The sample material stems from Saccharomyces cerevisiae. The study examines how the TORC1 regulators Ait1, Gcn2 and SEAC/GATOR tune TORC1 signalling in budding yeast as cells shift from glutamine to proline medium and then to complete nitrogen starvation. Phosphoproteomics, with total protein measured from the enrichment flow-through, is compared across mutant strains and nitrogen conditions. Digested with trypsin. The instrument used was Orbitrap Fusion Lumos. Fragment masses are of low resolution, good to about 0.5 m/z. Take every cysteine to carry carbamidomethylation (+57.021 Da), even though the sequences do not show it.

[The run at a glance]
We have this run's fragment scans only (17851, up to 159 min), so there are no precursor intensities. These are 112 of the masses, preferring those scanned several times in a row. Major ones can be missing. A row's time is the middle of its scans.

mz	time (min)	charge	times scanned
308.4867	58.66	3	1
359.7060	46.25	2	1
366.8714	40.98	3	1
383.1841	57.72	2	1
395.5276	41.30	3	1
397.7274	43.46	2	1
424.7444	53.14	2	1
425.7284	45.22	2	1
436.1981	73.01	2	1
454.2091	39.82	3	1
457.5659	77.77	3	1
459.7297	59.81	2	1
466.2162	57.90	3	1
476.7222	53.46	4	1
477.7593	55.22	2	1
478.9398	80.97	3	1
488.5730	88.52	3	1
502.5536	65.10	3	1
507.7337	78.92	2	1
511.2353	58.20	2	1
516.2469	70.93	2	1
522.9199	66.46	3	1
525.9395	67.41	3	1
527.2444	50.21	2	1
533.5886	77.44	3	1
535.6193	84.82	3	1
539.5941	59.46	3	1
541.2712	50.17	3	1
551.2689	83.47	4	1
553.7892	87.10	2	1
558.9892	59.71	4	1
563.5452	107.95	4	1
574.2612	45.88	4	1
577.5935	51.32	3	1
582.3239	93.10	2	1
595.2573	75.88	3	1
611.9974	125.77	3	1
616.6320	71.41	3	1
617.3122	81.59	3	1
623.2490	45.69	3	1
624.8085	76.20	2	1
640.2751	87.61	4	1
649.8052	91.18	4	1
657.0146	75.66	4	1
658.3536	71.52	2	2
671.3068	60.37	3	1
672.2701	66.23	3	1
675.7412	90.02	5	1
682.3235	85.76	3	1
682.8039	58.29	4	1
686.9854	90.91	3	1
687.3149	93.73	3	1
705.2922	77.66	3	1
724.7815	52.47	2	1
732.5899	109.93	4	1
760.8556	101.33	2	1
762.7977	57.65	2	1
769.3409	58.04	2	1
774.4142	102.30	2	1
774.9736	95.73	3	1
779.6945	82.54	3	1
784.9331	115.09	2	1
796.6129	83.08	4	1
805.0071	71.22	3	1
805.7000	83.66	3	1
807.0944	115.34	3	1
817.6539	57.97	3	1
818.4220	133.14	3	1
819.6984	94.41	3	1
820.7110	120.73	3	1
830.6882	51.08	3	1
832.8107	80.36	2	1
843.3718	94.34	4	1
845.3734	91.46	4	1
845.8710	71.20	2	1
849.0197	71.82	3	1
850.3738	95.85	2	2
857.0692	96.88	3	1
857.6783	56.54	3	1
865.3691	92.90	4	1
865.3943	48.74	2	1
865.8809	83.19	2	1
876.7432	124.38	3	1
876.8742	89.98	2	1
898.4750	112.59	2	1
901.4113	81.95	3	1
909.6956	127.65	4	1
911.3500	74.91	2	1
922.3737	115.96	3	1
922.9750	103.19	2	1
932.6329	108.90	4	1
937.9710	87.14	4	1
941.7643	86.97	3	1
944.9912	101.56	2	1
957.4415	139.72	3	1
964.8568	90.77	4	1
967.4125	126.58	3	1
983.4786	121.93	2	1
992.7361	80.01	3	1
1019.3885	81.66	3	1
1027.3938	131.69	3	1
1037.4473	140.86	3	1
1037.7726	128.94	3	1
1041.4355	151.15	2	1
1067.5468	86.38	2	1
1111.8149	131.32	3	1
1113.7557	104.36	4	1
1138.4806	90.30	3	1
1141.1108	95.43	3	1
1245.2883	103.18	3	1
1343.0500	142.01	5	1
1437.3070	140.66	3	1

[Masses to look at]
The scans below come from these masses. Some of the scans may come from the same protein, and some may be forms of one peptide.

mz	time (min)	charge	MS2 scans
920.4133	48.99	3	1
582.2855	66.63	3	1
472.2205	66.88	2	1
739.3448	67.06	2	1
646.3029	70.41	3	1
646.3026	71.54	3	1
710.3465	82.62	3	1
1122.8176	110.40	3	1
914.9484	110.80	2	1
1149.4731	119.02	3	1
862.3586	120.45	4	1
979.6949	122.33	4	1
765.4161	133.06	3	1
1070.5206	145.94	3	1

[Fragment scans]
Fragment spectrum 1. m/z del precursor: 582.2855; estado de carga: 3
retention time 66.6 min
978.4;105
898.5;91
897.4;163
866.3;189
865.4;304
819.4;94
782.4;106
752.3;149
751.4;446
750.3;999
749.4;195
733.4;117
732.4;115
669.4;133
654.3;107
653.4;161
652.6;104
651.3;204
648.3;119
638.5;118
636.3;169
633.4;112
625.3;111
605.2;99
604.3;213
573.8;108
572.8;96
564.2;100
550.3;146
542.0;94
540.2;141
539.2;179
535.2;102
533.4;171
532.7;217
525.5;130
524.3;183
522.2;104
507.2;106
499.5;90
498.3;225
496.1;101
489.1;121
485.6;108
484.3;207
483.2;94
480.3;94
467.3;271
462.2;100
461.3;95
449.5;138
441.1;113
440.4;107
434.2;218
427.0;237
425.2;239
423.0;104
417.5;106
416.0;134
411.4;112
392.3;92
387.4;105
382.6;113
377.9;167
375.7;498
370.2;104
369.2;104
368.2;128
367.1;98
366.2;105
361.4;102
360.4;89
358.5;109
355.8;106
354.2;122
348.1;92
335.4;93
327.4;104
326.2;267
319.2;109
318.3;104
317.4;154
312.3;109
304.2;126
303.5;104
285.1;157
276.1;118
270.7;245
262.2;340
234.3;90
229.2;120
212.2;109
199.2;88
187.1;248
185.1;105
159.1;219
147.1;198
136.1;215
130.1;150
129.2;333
Interpreted peaks: 147.1 (y1) | 262.2 (y2) | 425.2 (y3) | 539.2 (y4) | 653.4 (y5) | 750.3 (y6) | 375.7 (y6^2) | 865.4 (y7) | 978.4 (y8) | 522.2 (y4-NH3) | 434.2 (b3-H2O) | 467.3 (b4-H3PO4) | 234.3 (b4-H3PO4^2) | 648.3 (b5-H2O) | 669.4 (b6-H3PO4) | 749.4 (b6-H2O) | 335.4 (b6-H3PO4^2) | 782.4 (b7-H3PO4) | 129.2 (a1 or y1-H2O) | 285.1 (b2 or b5-H3PO4^2) | 733.4 (y6-NH3 or b12-H2O^2) | 136.1 (imm Y) | 751.4 (y6 13C) | 866.3 (y7 13C)
Peptide matches:
- RKS(ph)ITTIDPNNYDK | strong, 95%
Protein: Zinc finger protein MSN4 (MSN4, P33749)

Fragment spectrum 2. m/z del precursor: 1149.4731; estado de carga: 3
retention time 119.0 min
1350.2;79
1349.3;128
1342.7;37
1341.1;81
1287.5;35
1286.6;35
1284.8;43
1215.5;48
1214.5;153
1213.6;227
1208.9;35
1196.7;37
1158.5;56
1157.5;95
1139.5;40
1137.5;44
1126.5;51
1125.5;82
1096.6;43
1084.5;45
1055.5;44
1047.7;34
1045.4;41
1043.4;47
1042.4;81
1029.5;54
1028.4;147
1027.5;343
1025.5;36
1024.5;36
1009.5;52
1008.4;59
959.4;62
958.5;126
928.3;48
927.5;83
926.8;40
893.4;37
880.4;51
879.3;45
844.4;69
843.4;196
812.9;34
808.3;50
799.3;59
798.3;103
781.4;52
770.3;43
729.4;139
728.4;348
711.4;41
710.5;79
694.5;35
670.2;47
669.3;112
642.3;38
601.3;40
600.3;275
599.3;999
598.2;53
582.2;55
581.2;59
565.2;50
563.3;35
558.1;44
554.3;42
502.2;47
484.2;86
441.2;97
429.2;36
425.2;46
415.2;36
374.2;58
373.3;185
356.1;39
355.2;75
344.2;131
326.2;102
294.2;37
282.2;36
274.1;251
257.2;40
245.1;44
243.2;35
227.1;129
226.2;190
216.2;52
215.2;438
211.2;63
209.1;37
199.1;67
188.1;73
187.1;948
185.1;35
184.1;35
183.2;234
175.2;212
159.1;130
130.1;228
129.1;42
Interpreted peaks: 175.2 (y1) | 274.1 (y2) | 373.3 (y3) | 502.2 (y4) | 599.3 (y5) | 728.4 (y6) | 843.4 (y7) | 958.5 (y8) | 1125.5 (y9) | 215.2 (b2) | 344.2 (b3) | 441.2 (b4) | 554.3 (b5) | 798.3 (b14^2) | 257.2 (y2-NH3) | 355.2 (y3-H2O) | 710.5 (y6-H2O) | 1027.5 (y9-H3PO4) | 1213.6 (y10-H3PO4) | 1342.7 (y11-H3PO4) | 326.2 (b3-H2O) | 187.1 (a2) | 159.1 (imm W) | 374.2 (y3 13C) | 600.3 (y5 13C) | 729.4 (y6 13C) | 844.4 (y7 13C) | 959.4 (y8 13C) | 1028.4 (y9-H3PO4 13C) | 1126.5 (y9 13C) | 1214.5 (y10-H3PO4 13C)
Peptide matches:
- TLEPIPKEENAEEDDES(ph)EWS(ph)DDEPEVVR | very strong, 99%
Protein: Ribosome-associated complex subunit SSZ1 (SSZ1, P38788)

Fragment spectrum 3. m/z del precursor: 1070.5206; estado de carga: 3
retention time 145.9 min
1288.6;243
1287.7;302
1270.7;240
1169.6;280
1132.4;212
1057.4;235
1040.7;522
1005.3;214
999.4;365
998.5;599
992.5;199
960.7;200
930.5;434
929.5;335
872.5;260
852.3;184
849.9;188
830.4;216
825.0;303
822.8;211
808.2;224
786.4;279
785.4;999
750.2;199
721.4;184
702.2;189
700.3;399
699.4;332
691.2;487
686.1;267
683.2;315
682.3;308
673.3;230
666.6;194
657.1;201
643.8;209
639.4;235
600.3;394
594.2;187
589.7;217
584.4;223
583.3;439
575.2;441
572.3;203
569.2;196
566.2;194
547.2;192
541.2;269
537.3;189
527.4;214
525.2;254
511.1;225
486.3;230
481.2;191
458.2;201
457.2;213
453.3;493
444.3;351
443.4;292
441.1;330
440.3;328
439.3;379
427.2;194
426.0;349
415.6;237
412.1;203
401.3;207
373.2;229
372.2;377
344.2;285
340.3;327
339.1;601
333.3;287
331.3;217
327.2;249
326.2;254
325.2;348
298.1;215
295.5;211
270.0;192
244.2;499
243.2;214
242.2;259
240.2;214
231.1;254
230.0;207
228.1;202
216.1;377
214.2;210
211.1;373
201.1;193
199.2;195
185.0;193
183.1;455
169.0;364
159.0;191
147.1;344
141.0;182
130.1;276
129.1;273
Interpreted peaks: no assignments
Peptide matches: no peptide assigned

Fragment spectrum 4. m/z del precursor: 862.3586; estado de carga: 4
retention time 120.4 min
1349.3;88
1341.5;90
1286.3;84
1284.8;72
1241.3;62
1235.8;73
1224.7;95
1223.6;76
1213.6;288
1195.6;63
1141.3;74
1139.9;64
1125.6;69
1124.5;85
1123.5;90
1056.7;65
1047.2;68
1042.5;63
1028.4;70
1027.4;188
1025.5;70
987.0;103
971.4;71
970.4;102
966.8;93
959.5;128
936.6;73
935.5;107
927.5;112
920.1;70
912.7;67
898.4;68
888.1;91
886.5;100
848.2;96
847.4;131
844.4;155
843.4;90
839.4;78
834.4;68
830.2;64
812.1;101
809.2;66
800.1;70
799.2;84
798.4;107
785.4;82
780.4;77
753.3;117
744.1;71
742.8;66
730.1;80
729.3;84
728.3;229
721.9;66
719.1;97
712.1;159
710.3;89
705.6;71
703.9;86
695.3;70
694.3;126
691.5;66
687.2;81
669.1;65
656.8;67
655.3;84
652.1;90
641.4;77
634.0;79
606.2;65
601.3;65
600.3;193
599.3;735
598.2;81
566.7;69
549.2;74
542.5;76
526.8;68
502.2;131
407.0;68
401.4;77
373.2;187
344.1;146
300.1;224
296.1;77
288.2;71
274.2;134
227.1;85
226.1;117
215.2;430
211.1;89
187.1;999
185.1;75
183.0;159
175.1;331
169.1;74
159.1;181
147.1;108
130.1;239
The same neutral mass as scan 2, in a different charge state. Recurring here: that scan's b14^2, y1, y2, y3, y4, y5, y6 and y7.
Interpreted peaks: 175.1 (y1) | 274.2 (y2) | 373.2 (y3) | 502.2 (y4) | 599.3 (y5) | 300.1 (y5^2) | 728.3 (y6) | 843.4 (y7) | 215.2 (b2) | 344.1 (b3) | 798.4 (b14^2) | 1027.4 (y9-H3PO4) | 1213.6 (y10-H3PO4) | 187.1 (a2) | 159.1 (imm W) | 600.3 (y5 13C) | 729.3 (y6 13C) | 1028.4 (y9-H3PO4 13C)
Peptide matches:
- TLEPIPKEENAEEDDES(ph)EWS(ph)DDEPEVVR | very strong, 98%
Protein: Ribosome-associated complex subunit SSZ1 (SSZ1, P38788)

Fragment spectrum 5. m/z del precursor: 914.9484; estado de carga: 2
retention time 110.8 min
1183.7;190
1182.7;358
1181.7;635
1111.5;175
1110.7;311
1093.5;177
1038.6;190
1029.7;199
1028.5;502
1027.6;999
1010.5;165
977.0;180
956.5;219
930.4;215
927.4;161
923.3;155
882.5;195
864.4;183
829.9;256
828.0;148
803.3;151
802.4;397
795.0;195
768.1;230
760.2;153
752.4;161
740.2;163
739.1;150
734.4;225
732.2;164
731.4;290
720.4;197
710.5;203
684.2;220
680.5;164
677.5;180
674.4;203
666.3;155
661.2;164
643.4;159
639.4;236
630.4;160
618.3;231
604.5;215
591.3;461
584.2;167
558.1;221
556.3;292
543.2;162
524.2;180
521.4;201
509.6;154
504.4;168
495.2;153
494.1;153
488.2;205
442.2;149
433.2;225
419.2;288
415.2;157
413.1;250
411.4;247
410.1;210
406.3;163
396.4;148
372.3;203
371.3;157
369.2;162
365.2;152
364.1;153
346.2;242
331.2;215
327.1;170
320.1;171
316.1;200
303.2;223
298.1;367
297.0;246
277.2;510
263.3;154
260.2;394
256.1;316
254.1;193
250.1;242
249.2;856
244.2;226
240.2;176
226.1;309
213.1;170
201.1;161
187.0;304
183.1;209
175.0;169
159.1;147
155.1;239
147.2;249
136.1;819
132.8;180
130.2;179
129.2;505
Interpreted peaks: 147.2 (y1) | 260.2 (y2) | 618.3 (y5) | 731.4 (y6) | 802.4 (y7) | 930.4 (y8) | 1027.6 (y9) | 277.2 (b2) | 364.1 (b3) | 129.2 (y1-H2O) | 371.3 (y3-H2O) | 1110.7 (y10-H3PO4) | 1181.7 (y11-H3PO4) | 591.3 (y11-H3PO4^2) | 346.2 (b3-H2O) | 433.2 (b4-H2O) | 249.2 (a2) | 1010.5 (y9-NH3 or b9-NH3) | 136.1 (imm Y) | 732.2 (y6 13C) | 803.3 (y7 13C) | 1028.5 (y9 13C) | 1111.5 (y10-H3PO4 13C) | 1182.7 (y11-H3PO4 13C)
Peptide matches:
- IYSSVAT(ph)PQALNDELK | strong, 90%
- IYSS(ph)VATPQALNDELK | very weak, 5%
Protein: Zinc finger protein MSN4 (MSN4, P33749)

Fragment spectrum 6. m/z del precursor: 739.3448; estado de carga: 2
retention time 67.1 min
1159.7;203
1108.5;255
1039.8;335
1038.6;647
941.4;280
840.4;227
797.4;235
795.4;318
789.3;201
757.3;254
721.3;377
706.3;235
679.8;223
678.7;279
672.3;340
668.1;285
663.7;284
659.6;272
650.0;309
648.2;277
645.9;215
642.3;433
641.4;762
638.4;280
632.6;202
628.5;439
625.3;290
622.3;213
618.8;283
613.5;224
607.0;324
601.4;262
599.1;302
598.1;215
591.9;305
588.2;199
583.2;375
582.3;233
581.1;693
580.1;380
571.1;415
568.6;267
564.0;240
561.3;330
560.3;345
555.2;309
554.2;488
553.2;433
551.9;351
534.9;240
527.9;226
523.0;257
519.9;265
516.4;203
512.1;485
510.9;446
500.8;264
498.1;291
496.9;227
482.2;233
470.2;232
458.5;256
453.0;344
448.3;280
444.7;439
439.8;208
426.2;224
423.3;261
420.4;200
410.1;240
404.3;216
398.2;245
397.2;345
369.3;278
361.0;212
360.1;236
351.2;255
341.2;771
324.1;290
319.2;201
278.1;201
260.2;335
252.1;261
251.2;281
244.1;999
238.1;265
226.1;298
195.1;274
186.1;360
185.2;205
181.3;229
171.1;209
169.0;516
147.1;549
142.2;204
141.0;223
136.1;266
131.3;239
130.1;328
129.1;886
Interpreted peaks: 147.1 (y1) | 260.2 (y2) | 397.2 (y3) | 512.1 (y4) | 625.3 (y5) | 840.4 (y7) | 941.4 (y8) | 1038.6 (y9) | 519.9 (y9^2) | 186.1 (b2) | 129.1 (y1-H2O) | 554.2 (y10-H3PO4^2) | 169.0 (b2-NH3) | 1039.8 (y9 13C)
Peptide matches:
- ANSS(ph)PTTNIDHLK | strong, 85%
- ANS(ph)SPTTNIDHLK | very weak, 15%
Protein: Vacuolar protein sorting-associated protein 27 (VPS27, P40343)

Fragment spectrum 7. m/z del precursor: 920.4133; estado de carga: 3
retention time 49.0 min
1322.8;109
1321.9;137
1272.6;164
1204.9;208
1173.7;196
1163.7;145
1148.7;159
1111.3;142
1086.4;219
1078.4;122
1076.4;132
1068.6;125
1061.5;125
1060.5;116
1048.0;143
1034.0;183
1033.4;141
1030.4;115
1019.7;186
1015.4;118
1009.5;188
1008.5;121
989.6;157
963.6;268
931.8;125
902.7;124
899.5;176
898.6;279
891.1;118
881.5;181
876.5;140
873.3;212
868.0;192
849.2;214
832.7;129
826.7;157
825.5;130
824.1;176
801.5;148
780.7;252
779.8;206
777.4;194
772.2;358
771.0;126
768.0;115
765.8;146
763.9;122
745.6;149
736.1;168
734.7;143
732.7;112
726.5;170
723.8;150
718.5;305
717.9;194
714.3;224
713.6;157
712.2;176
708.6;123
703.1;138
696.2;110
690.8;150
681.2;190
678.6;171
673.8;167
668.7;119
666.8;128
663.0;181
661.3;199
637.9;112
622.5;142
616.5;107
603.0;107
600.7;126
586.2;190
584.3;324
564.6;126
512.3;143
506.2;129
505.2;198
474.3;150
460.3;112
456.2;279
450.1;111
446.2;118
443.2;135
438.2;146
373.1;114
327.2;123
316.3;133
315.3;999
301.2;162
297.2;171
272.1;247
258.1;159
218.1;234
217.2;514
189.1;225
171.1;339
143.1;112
Interpreted peaks: 315.3 (y3) | 443.2 (y4) | 801.5 (y7) | 898.6 (y8) | 1163.7 (y10) | 1321.9 (y12) | 217.2 (b2) | 931.8 (b19^2) | 1030.4 (b21^2) | 714.3 (b16-H3PO4^2) | 189.1 (a2) | 899.5 (y8 13C) | 1322.8 (y12 13C)
Peptide matches:
- TDTSSSSSSSSASS(ph)VSAHQPTQEKPAK | very weak, 20%
- TDTS(ph)SSSSSSSASSVSAHQPTQEKPAK | very weak, 15%
- TDTSSSSSSSSAS(ph)SVSAHQPTQEKPAK | very weak, 15%
- TDTSS(ph)SSSSSSASSVSAHQPTQEKPAK | very weak, 10%
- other | weak, 40%
Protein: Plasma membrane ATPase 1 (PMA1, P05030), if the peptide is right

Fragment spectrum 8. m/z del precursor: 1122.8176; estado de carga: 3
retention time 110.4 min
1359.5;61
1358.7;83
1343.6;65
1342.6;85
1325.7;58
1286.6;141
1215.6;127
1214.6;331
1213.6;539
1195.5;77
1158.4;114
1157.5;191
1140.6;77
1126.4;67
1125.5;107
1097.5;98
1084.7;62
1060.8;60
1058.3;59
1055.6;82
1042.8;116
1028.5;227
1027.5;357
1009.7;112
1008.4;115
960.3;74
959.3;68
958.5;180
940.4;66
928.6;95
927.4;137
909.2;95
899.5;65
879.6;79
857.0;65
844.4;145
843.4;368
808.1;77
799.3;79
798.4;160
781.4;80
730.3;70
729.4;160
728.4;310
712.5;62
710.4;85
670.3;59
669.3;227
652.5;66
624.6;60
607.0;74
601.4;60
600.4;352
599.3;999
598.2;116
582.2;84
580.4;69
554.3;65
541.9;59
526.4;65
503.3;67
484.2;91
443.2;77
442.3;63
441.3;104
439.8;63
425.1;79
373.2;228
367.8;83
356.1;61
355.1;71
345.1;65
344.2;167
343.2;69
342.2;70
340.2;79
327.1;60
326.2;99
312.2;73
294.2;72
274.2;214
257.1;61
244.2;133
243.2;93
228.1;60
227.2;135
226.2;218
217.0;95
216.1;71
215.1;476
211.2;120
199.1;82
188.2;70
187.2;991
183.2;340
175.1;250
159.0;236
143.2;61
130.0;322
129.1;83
Against scan 2, this peptide measures about 79.97 Da lighter. Recurring here: that scan's y1, y2, y3, y5, y6, y7, y8 and y9.
Interpreted peaks: 175.1 (y1) | 274.2 (y2) | 373.2 (y3) | 599.3 (y5) | 728.4 (y6) | 843.4 (y7) | 958.5 (y8) | 1125.5 (y9) | 1008.4 (y16^2) | 1358.7 (y22^2) | 215.1 (b2) | 344.2 (b3) | 441.3 (b4) | 554.3 (b5) | 798.4 (b14^2) | 484.2 (y4-H2O) | 582.2 (y5-NH3) | 710.4 (y6-H2O) | 940.4 (y8-H2O) | 1027.5 (y9-H3PO4) | 1342.6 (y11-H3PO4) | 326.2 (b3-H2O) | 187.2 (a2 or y3^2) | 1213.6 (b21-H3PO4^2 or y10-H3PO4) | 159.0 (imm W) | 600.4 (y5 13C) | 729.4 (y6 13C) | 844.4 (y7 13C) | 1126.4 (y9 13C) | 1343.6 (y11-H3PO4 13C)
Peptide matches:
- TLEPIPKEENAEEDDESEWS(ph)DDEPEVVR | very strong, 98%
Protein: Ribosome-associated complex subunit SSZ1 (SSZ1, P38788)

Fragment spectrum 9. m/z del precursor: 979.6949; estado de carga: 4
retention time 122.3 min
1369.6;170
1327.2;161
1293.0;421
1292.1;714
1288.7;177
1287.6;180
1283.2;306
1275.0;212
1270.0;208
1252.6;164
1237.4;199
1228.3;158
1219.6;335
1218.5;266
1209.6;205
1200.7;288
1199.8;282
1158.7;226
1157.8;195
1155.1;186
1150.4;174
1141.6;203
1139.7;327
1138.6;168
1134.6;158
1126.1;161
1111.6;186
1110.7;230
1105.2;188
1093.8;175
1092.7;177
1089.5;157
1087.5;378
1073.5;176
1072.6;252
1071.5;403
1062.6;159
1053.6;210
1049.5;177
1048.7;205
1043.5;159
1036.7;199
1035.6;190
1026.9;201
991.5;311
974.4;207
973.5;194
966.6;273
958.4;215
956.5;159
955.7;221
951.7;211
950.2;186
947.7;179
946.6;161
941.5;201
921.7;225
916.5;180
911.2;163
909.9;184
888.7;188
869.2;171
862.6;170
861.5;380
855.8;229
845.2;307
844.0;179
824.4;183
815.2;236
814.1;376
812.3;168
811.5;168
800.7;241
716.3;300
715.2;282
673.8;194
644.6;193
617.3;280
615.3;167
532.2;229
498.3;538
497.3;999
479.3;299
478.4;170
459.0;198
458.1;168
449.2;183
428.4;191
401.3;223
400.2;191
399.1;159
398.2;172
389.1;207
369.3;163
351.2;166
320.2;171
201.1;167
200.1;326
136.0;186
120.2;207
Interpreted peaks: 398.2 (y3) | 811.5 (y6) | 958.4 (y7) | 1087.5 (y8) | 1200.7 (y9) | 1287.6 (y10) | 1292.1 (y21^2) | 320.2 (b2) | 715.2 (b5) | 814.1 (b6) | 458.1 (b7^2) | 1089.5 (b9) | 1283.2 (y21-H2O^2) | 389.1 (b3-H3PO4) | 617.3 (b5-H3PO4) | 716.3 (b6-H3PO4) | 991.5 (b9-H3PO4) | 1218.5 (b10-H2O) | 459.0 (a3) | 861.5 (y22-H3PO4^3 or y21^3) | 1199.8 (y30^3 or y20-H3PO4^2) | 136.0 (imm Y) | 815.2 (b6 13C) | 1288.7 (y10 13C)
Peptide matches:
- RYS(ph)EVVTSSFPSMTDSRNSIS(ph)HSIEFWNLNHK | very weak, 25%
- RYS(ph)EVVTSSFPSMTDSRNS(ph)ISHSIEFWNLNHK | very weak, 25%
- RYS(ph)EVVTSSFPSMTDS(ph)RNSISHSIEFWNLNHK | very weak, 15%
- RYS(ph)EVVTSSFPSMT(ph)DSRNSISHSIEFWNLNHK | very weak, 10%
- other | very weak, 25%
Protein: Zinc finger protein MSN4 (MSN4, P33749), if the peptide is right

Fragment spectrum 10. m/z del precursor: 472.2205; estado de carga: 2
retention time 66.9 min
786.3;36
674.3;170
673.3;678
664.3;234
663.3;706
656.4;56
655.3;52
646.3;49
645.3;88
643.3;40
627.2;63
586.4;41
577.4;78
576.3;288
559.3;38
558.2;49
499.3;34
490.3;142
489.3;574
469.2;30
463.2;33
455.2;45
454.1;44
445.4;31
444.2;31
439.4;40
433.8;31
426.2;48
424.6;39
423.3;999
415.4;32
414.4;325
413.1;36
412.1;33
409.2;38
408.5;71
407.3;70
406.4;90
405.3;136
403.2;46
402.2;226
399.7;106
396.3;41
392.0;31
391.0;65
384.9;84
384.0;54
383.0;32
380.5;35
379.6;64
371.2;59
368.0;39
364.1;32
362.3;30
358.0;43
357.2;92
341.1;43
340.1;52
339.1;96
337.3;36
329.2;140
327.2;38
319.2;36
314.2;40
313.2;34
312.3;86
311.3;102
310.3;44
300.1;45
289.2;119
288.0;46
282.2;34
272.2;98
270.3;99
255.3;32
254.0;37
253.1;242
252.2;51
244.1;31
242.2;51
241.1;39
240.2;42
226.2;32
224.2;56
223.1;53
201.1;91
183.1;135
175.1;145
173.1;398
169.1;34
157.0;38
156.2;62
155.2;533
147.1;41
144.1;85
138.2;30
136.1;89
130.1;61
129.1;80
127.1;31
Interpreted peaks: 175.1 (y1) | 289.2 (y2) | 402.2 (y3) | 489.3 (y4) | 576.3 (y5) | 663.3 (y6) | 368.0 (b3) | 455.2 (b4) | 655.3 (b6) | 272.2 (y2-NH3) | 645.3 (y6-H2O) | 183.1 (b2-H3PO4) | 270.3 (b3-H3PO4) | 357.2 (b4-H3PO4) | 444.2 (b5-H3PO4) | 253.1 (a2) | 423.3 (precursor-H3PO4^2) | 403.2 (y3 13C) | 490.3 (y4 13C) | 577.4 (y5 13C) | 664.3 (y6 13C)
Peptide matches:
- S(ph)ISSSLNR | very strong, 99%
Protein: Zinc finger protein MSN4 (MSN4, P33749)

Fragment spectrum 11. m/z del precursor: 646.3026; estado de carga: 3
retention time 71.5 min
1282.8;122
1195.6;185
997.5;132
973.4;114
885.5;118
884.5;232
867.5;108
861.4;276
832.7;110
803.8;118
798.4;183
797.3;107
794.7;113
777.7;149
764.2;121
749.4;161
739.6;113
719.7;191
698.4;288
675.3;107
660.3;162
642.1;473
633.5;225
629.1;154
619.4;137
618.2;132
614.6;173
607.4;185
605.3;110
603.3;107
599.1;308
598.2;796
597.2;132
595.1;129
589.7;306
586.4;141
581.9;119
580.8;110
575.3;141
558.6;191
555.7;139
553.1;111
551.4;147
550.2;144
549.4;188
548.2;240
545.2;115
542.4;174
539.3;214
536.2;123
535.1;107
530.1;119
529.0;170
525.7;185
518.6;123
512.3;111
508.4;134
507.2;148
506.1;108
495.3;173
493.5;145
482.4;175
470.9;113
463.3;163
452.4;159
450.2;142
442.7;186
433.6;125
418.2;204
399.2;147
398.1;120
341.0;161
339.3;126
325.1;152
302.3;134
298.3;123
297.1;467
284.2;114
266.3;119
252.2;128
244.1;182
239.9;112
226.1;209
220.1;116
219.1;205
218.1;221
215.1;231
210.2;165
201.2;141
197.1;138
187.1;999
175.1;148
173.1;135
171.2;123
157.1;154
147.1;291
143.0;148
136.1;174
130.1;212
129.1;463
Interpreted peaks: 147.1 (y1) | 660.3 (y6) | 797.3 (y7) | 884.5 (y8) | 997.5 (y9) | 1195.6 (y11) | 598.2 (y11^2) | 642.1 (y12^2) | 698.4 (y13^2) | 798.4 (y15^2) | 175.1 (b2) | 470.9 (b9^2) | 129.1 (y1-H2O) | 187.1 (y2-NH3) | 157.1 (b2-H2O) | 244.1 (b3-H3PO4) | 885.5 (y8 13C)
Peptide matches:
- SSS(ph)VTLSPTISHNNNNGK | weak, 50%
- S(ph)SSVTLSPTISHNNNNGK | very weak, 30%
- SSSVT(ph)LSPTISHNNNNGK | very weak, 10%
- SS(ph)SVTLSPTISHNNNNGK | very weak, 5%
Protein: Zinc finger protein MSN4 (MSN4, P33749)

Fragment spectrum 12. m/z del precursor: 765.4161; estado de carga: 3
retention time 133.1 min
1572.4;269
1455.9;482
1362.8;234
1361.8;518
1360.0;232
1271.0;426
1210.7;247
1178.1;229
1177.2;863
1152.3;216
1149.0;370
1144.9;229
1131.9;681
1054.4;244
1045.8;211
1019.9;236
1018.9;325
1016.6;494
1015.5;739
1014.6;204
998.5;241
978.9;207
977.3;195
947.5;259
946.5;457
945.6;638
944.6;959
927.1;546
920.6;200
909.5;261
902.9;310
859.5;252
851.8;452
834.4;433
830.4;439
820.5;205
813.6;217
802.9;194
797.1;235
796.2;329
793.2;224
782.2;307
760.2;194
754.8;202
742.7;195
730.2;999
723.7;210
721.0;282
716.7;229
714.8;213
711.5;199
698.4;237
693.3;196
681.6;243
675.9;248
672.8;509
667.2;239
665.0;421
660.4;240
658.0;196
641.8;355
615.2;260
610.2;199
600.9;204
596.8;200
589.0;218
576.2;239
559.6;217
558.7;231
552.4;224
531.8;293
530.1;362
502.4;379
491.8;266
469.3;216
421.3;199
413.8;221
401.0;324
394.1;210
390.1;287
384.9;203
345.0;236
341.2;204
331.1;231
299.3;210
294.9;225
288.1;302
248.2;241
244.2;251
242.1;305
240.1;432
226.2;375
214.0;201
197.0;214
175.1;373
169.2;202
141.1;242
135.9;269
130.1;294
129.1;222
Interpreted peaks: 175.1 (y1) | 288.1 (y2) | 502.4 (y4) | 615.2 (y5) | 830.4 (y7) | 944.6 (y8) | 1015.5 (y9) | 693.3 (y12^2) | 796.2 (b7) | 909.5 (b8) | 675.9 (b12^2) | 711.5 (y6-H2O) | 998.5 (y9-NH3) | 698.4 (b7-H3PO4) | 945.6 (y8 13C) | 1016.6 (y9 13C)
Peptide matches:
- KT(ph)STGLQLEQLANTNLLTIR | very weak, 35%
- KTS(ph)TGLQLEQLANTNLLTIR | very weak, 35%
- KTST(ph)GLQLEQLANTNLLTIR | very weak, 25%
Protein: Uncharacterized RNA-binding protein YGR250C (YGR250C, P53316)

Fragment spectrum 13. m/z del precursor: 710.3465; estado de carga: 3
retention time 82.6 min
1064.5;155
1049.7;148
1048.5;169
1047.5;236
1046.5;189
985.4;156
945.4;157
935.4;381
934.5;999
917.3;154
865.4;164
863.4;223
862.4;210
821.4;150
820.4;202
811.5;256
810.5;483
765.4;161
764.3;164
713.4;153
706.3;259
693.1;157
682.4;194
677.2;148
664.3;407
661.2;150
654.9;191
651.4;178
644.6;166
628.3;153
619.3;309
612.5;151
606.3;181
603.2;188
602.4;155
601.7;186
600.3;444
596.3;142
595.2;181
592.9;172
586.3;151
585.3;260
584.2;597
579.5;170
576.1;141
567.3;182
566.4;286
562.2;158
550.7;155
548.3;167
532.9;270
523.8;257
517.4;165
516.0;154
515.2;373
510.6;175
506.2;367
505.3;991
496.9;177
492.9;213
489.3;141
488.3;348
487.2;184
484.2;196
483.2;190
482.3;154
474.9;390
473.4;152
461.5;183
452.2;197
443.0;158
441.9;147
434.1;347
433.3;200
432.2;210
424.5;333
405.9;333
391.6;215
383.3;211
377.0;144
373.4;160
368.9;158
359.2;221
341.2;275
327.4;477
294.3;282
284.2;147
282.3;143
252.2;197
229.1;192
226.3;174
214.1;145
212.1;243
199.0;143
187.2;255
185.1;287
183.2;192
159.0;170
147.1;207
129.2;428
Interpreted peaks: 147.1 (y1) | 294.3 (y2) | 505.3 (y4) | 619.3 (y5) | 706.3 (y6) | 820.4 (y7) | 934.5 (y8) | 1047.5 (y9) | 214.1 (b2) | 515.2 (b5) | 488.3 (y4-NH3) | 284.2 (b3-NH3) | 584.2 (b6-H3PO4) | 341.2 (b7-H3PO4^2) | 862.4 (b8-H2O) | 863.4 (b8-NH3) | 1064.5 (b10-H2O) | 492.9 (b10-H3PO4^2) | 606.3 (b12-H3PO4^2) | 129.2 (a1 or y1-H2O) | 489.3 (y4-NH3 13C) | 506.2 (y4 13C) | 516.0 (b5 13C) | 585.3 (b6-H3PO4 13C) | 935.4 (y8 13C) | 1048.5 (y9 13C)
Peptide matches:
- RGSTIS(ph)PTTTINNSNPNFK | weak, 55%
- RGSTISPT(ph)TTINNSNPNFK | very weak, 15%
- RGS(ph)TISPTTTINNSNPNFK | very weak, 10%
- RGST(ph)ISPTTTINNSNPNFK | very weak, 10%
Protein: Zinc finger protein MSN4 (MSN4, P33749)

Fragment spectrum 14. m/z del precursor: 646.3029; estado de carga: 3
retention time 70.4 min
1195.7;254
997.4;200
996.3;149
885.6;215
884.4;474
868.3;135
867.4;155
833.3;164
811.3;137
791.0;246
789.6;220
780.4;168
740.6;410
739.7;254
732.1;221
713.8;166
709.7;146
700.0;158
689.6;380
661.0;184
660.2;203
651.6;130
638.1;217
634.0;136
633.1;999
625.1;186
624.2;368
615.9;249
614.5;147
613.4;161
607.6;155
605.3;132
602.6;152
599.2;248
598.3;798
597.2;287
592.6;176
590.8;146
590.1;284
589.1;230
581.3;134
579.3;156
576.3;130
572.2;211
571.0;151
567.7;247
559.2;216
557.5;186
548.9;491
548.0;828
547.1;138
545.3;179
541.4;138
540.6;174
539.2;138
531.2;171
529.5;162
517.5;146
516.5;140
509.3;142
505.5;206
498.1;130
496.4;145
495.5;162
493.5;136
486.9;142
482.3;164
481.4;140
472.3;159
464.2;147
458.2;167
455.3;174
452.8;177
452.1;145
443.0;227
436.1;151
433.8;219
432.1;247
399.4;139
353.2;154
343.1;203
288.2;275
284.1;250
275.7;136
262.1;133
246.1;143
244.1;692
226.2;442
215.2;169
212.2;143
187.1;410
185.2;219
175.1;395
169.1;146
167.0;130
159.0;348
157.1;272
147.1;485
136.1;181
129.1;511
Interpreted peaks: 147.1 (y1) | 660.2 (y6) | 884.4 (y8) | 1195.7 (y11) | 598.3 (y11^2) | 175.1 (b2) | 262.1 (b3) | 571.0 (b11^2) | 129.1 (y1-H2O) | 187.1 (y2-NH3) | 633.1 (y12-H3PO4^2) | 689.6 (y13-H3PO4^2) | 157.1 (b2-H2O) | 244.1 (b3-H2O) | 399.4 (y7^2 or y11^3) | 867.4 (b16^2 or y8-NH3) | 885.6 (y8 13C)
Peptide matches:
- SSSVTLS(ph)PTISHNNNNGK | strong, 90%
Protein: Zinc finger protein MSN4 (MSN4, P33749)

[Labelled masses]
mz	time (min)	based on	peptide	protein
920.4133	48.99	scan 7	TDTSSSSSSSSASS(ph)VSAHQPTQEKPAK (only a guess)	PMA1, if the peptide is right
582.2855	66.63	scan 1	RKS(ph)ITTIDPNNYDK	MSN4
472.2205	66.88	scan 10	S(ph)ISSSLNR	MSN4
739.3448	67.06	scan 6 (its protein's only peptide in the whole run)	ANSS(ph)PTTNIDHLK (site uncertain)	VPS27 (rests on one peptide)
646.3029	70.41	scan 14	SSSVTLS(ph)PTISHNNNNGK	MSN4
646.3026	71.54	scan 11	SSS(ph)VTLSPTISHNNNNGK (site uncertain)	MSN4
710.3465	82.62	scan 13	RGSTIS(ph)PTTTINNSNPNFK (site uncertain)	MSN4
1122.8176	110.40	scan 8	TLEPIPKEENAEEDDESEWS(ph)DDEPEVVR	SSZ1
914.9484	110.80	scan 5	IYSSVAT(ph)PQALNDELK (site uncertain)	MSN4
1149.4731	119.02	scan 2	TLEPIPKEENAEEDDES(ph)EWS(ph)DDEPEVVR	SSZ1
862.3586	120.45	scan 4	TLEPIPKEENAEEDDES(ph)EWS(ph)DDEPEVVR	SSZ1
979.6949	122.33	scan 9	RYS(ph)EVVTSSFPSMTDSRNSIS(ph)HSIEFWNLNHK (only a guess)	MSN4, if the peptide is right
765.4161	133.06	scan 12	KT(ph)STGLQLEQLANTNLLTIR (site uncertain)	YGR250C
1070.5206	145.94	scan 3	no label	-

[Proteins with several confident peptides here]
- Scans 1, 5, 10, 11, 13 and 14: 5 peptides of Zinc finger protein MSN4 (MSN4, P33749). These scans cover residues 136-151, 314-332, 360-367, 531-548 and 556-569 of its 630 residues. Scan 9 may belong here too.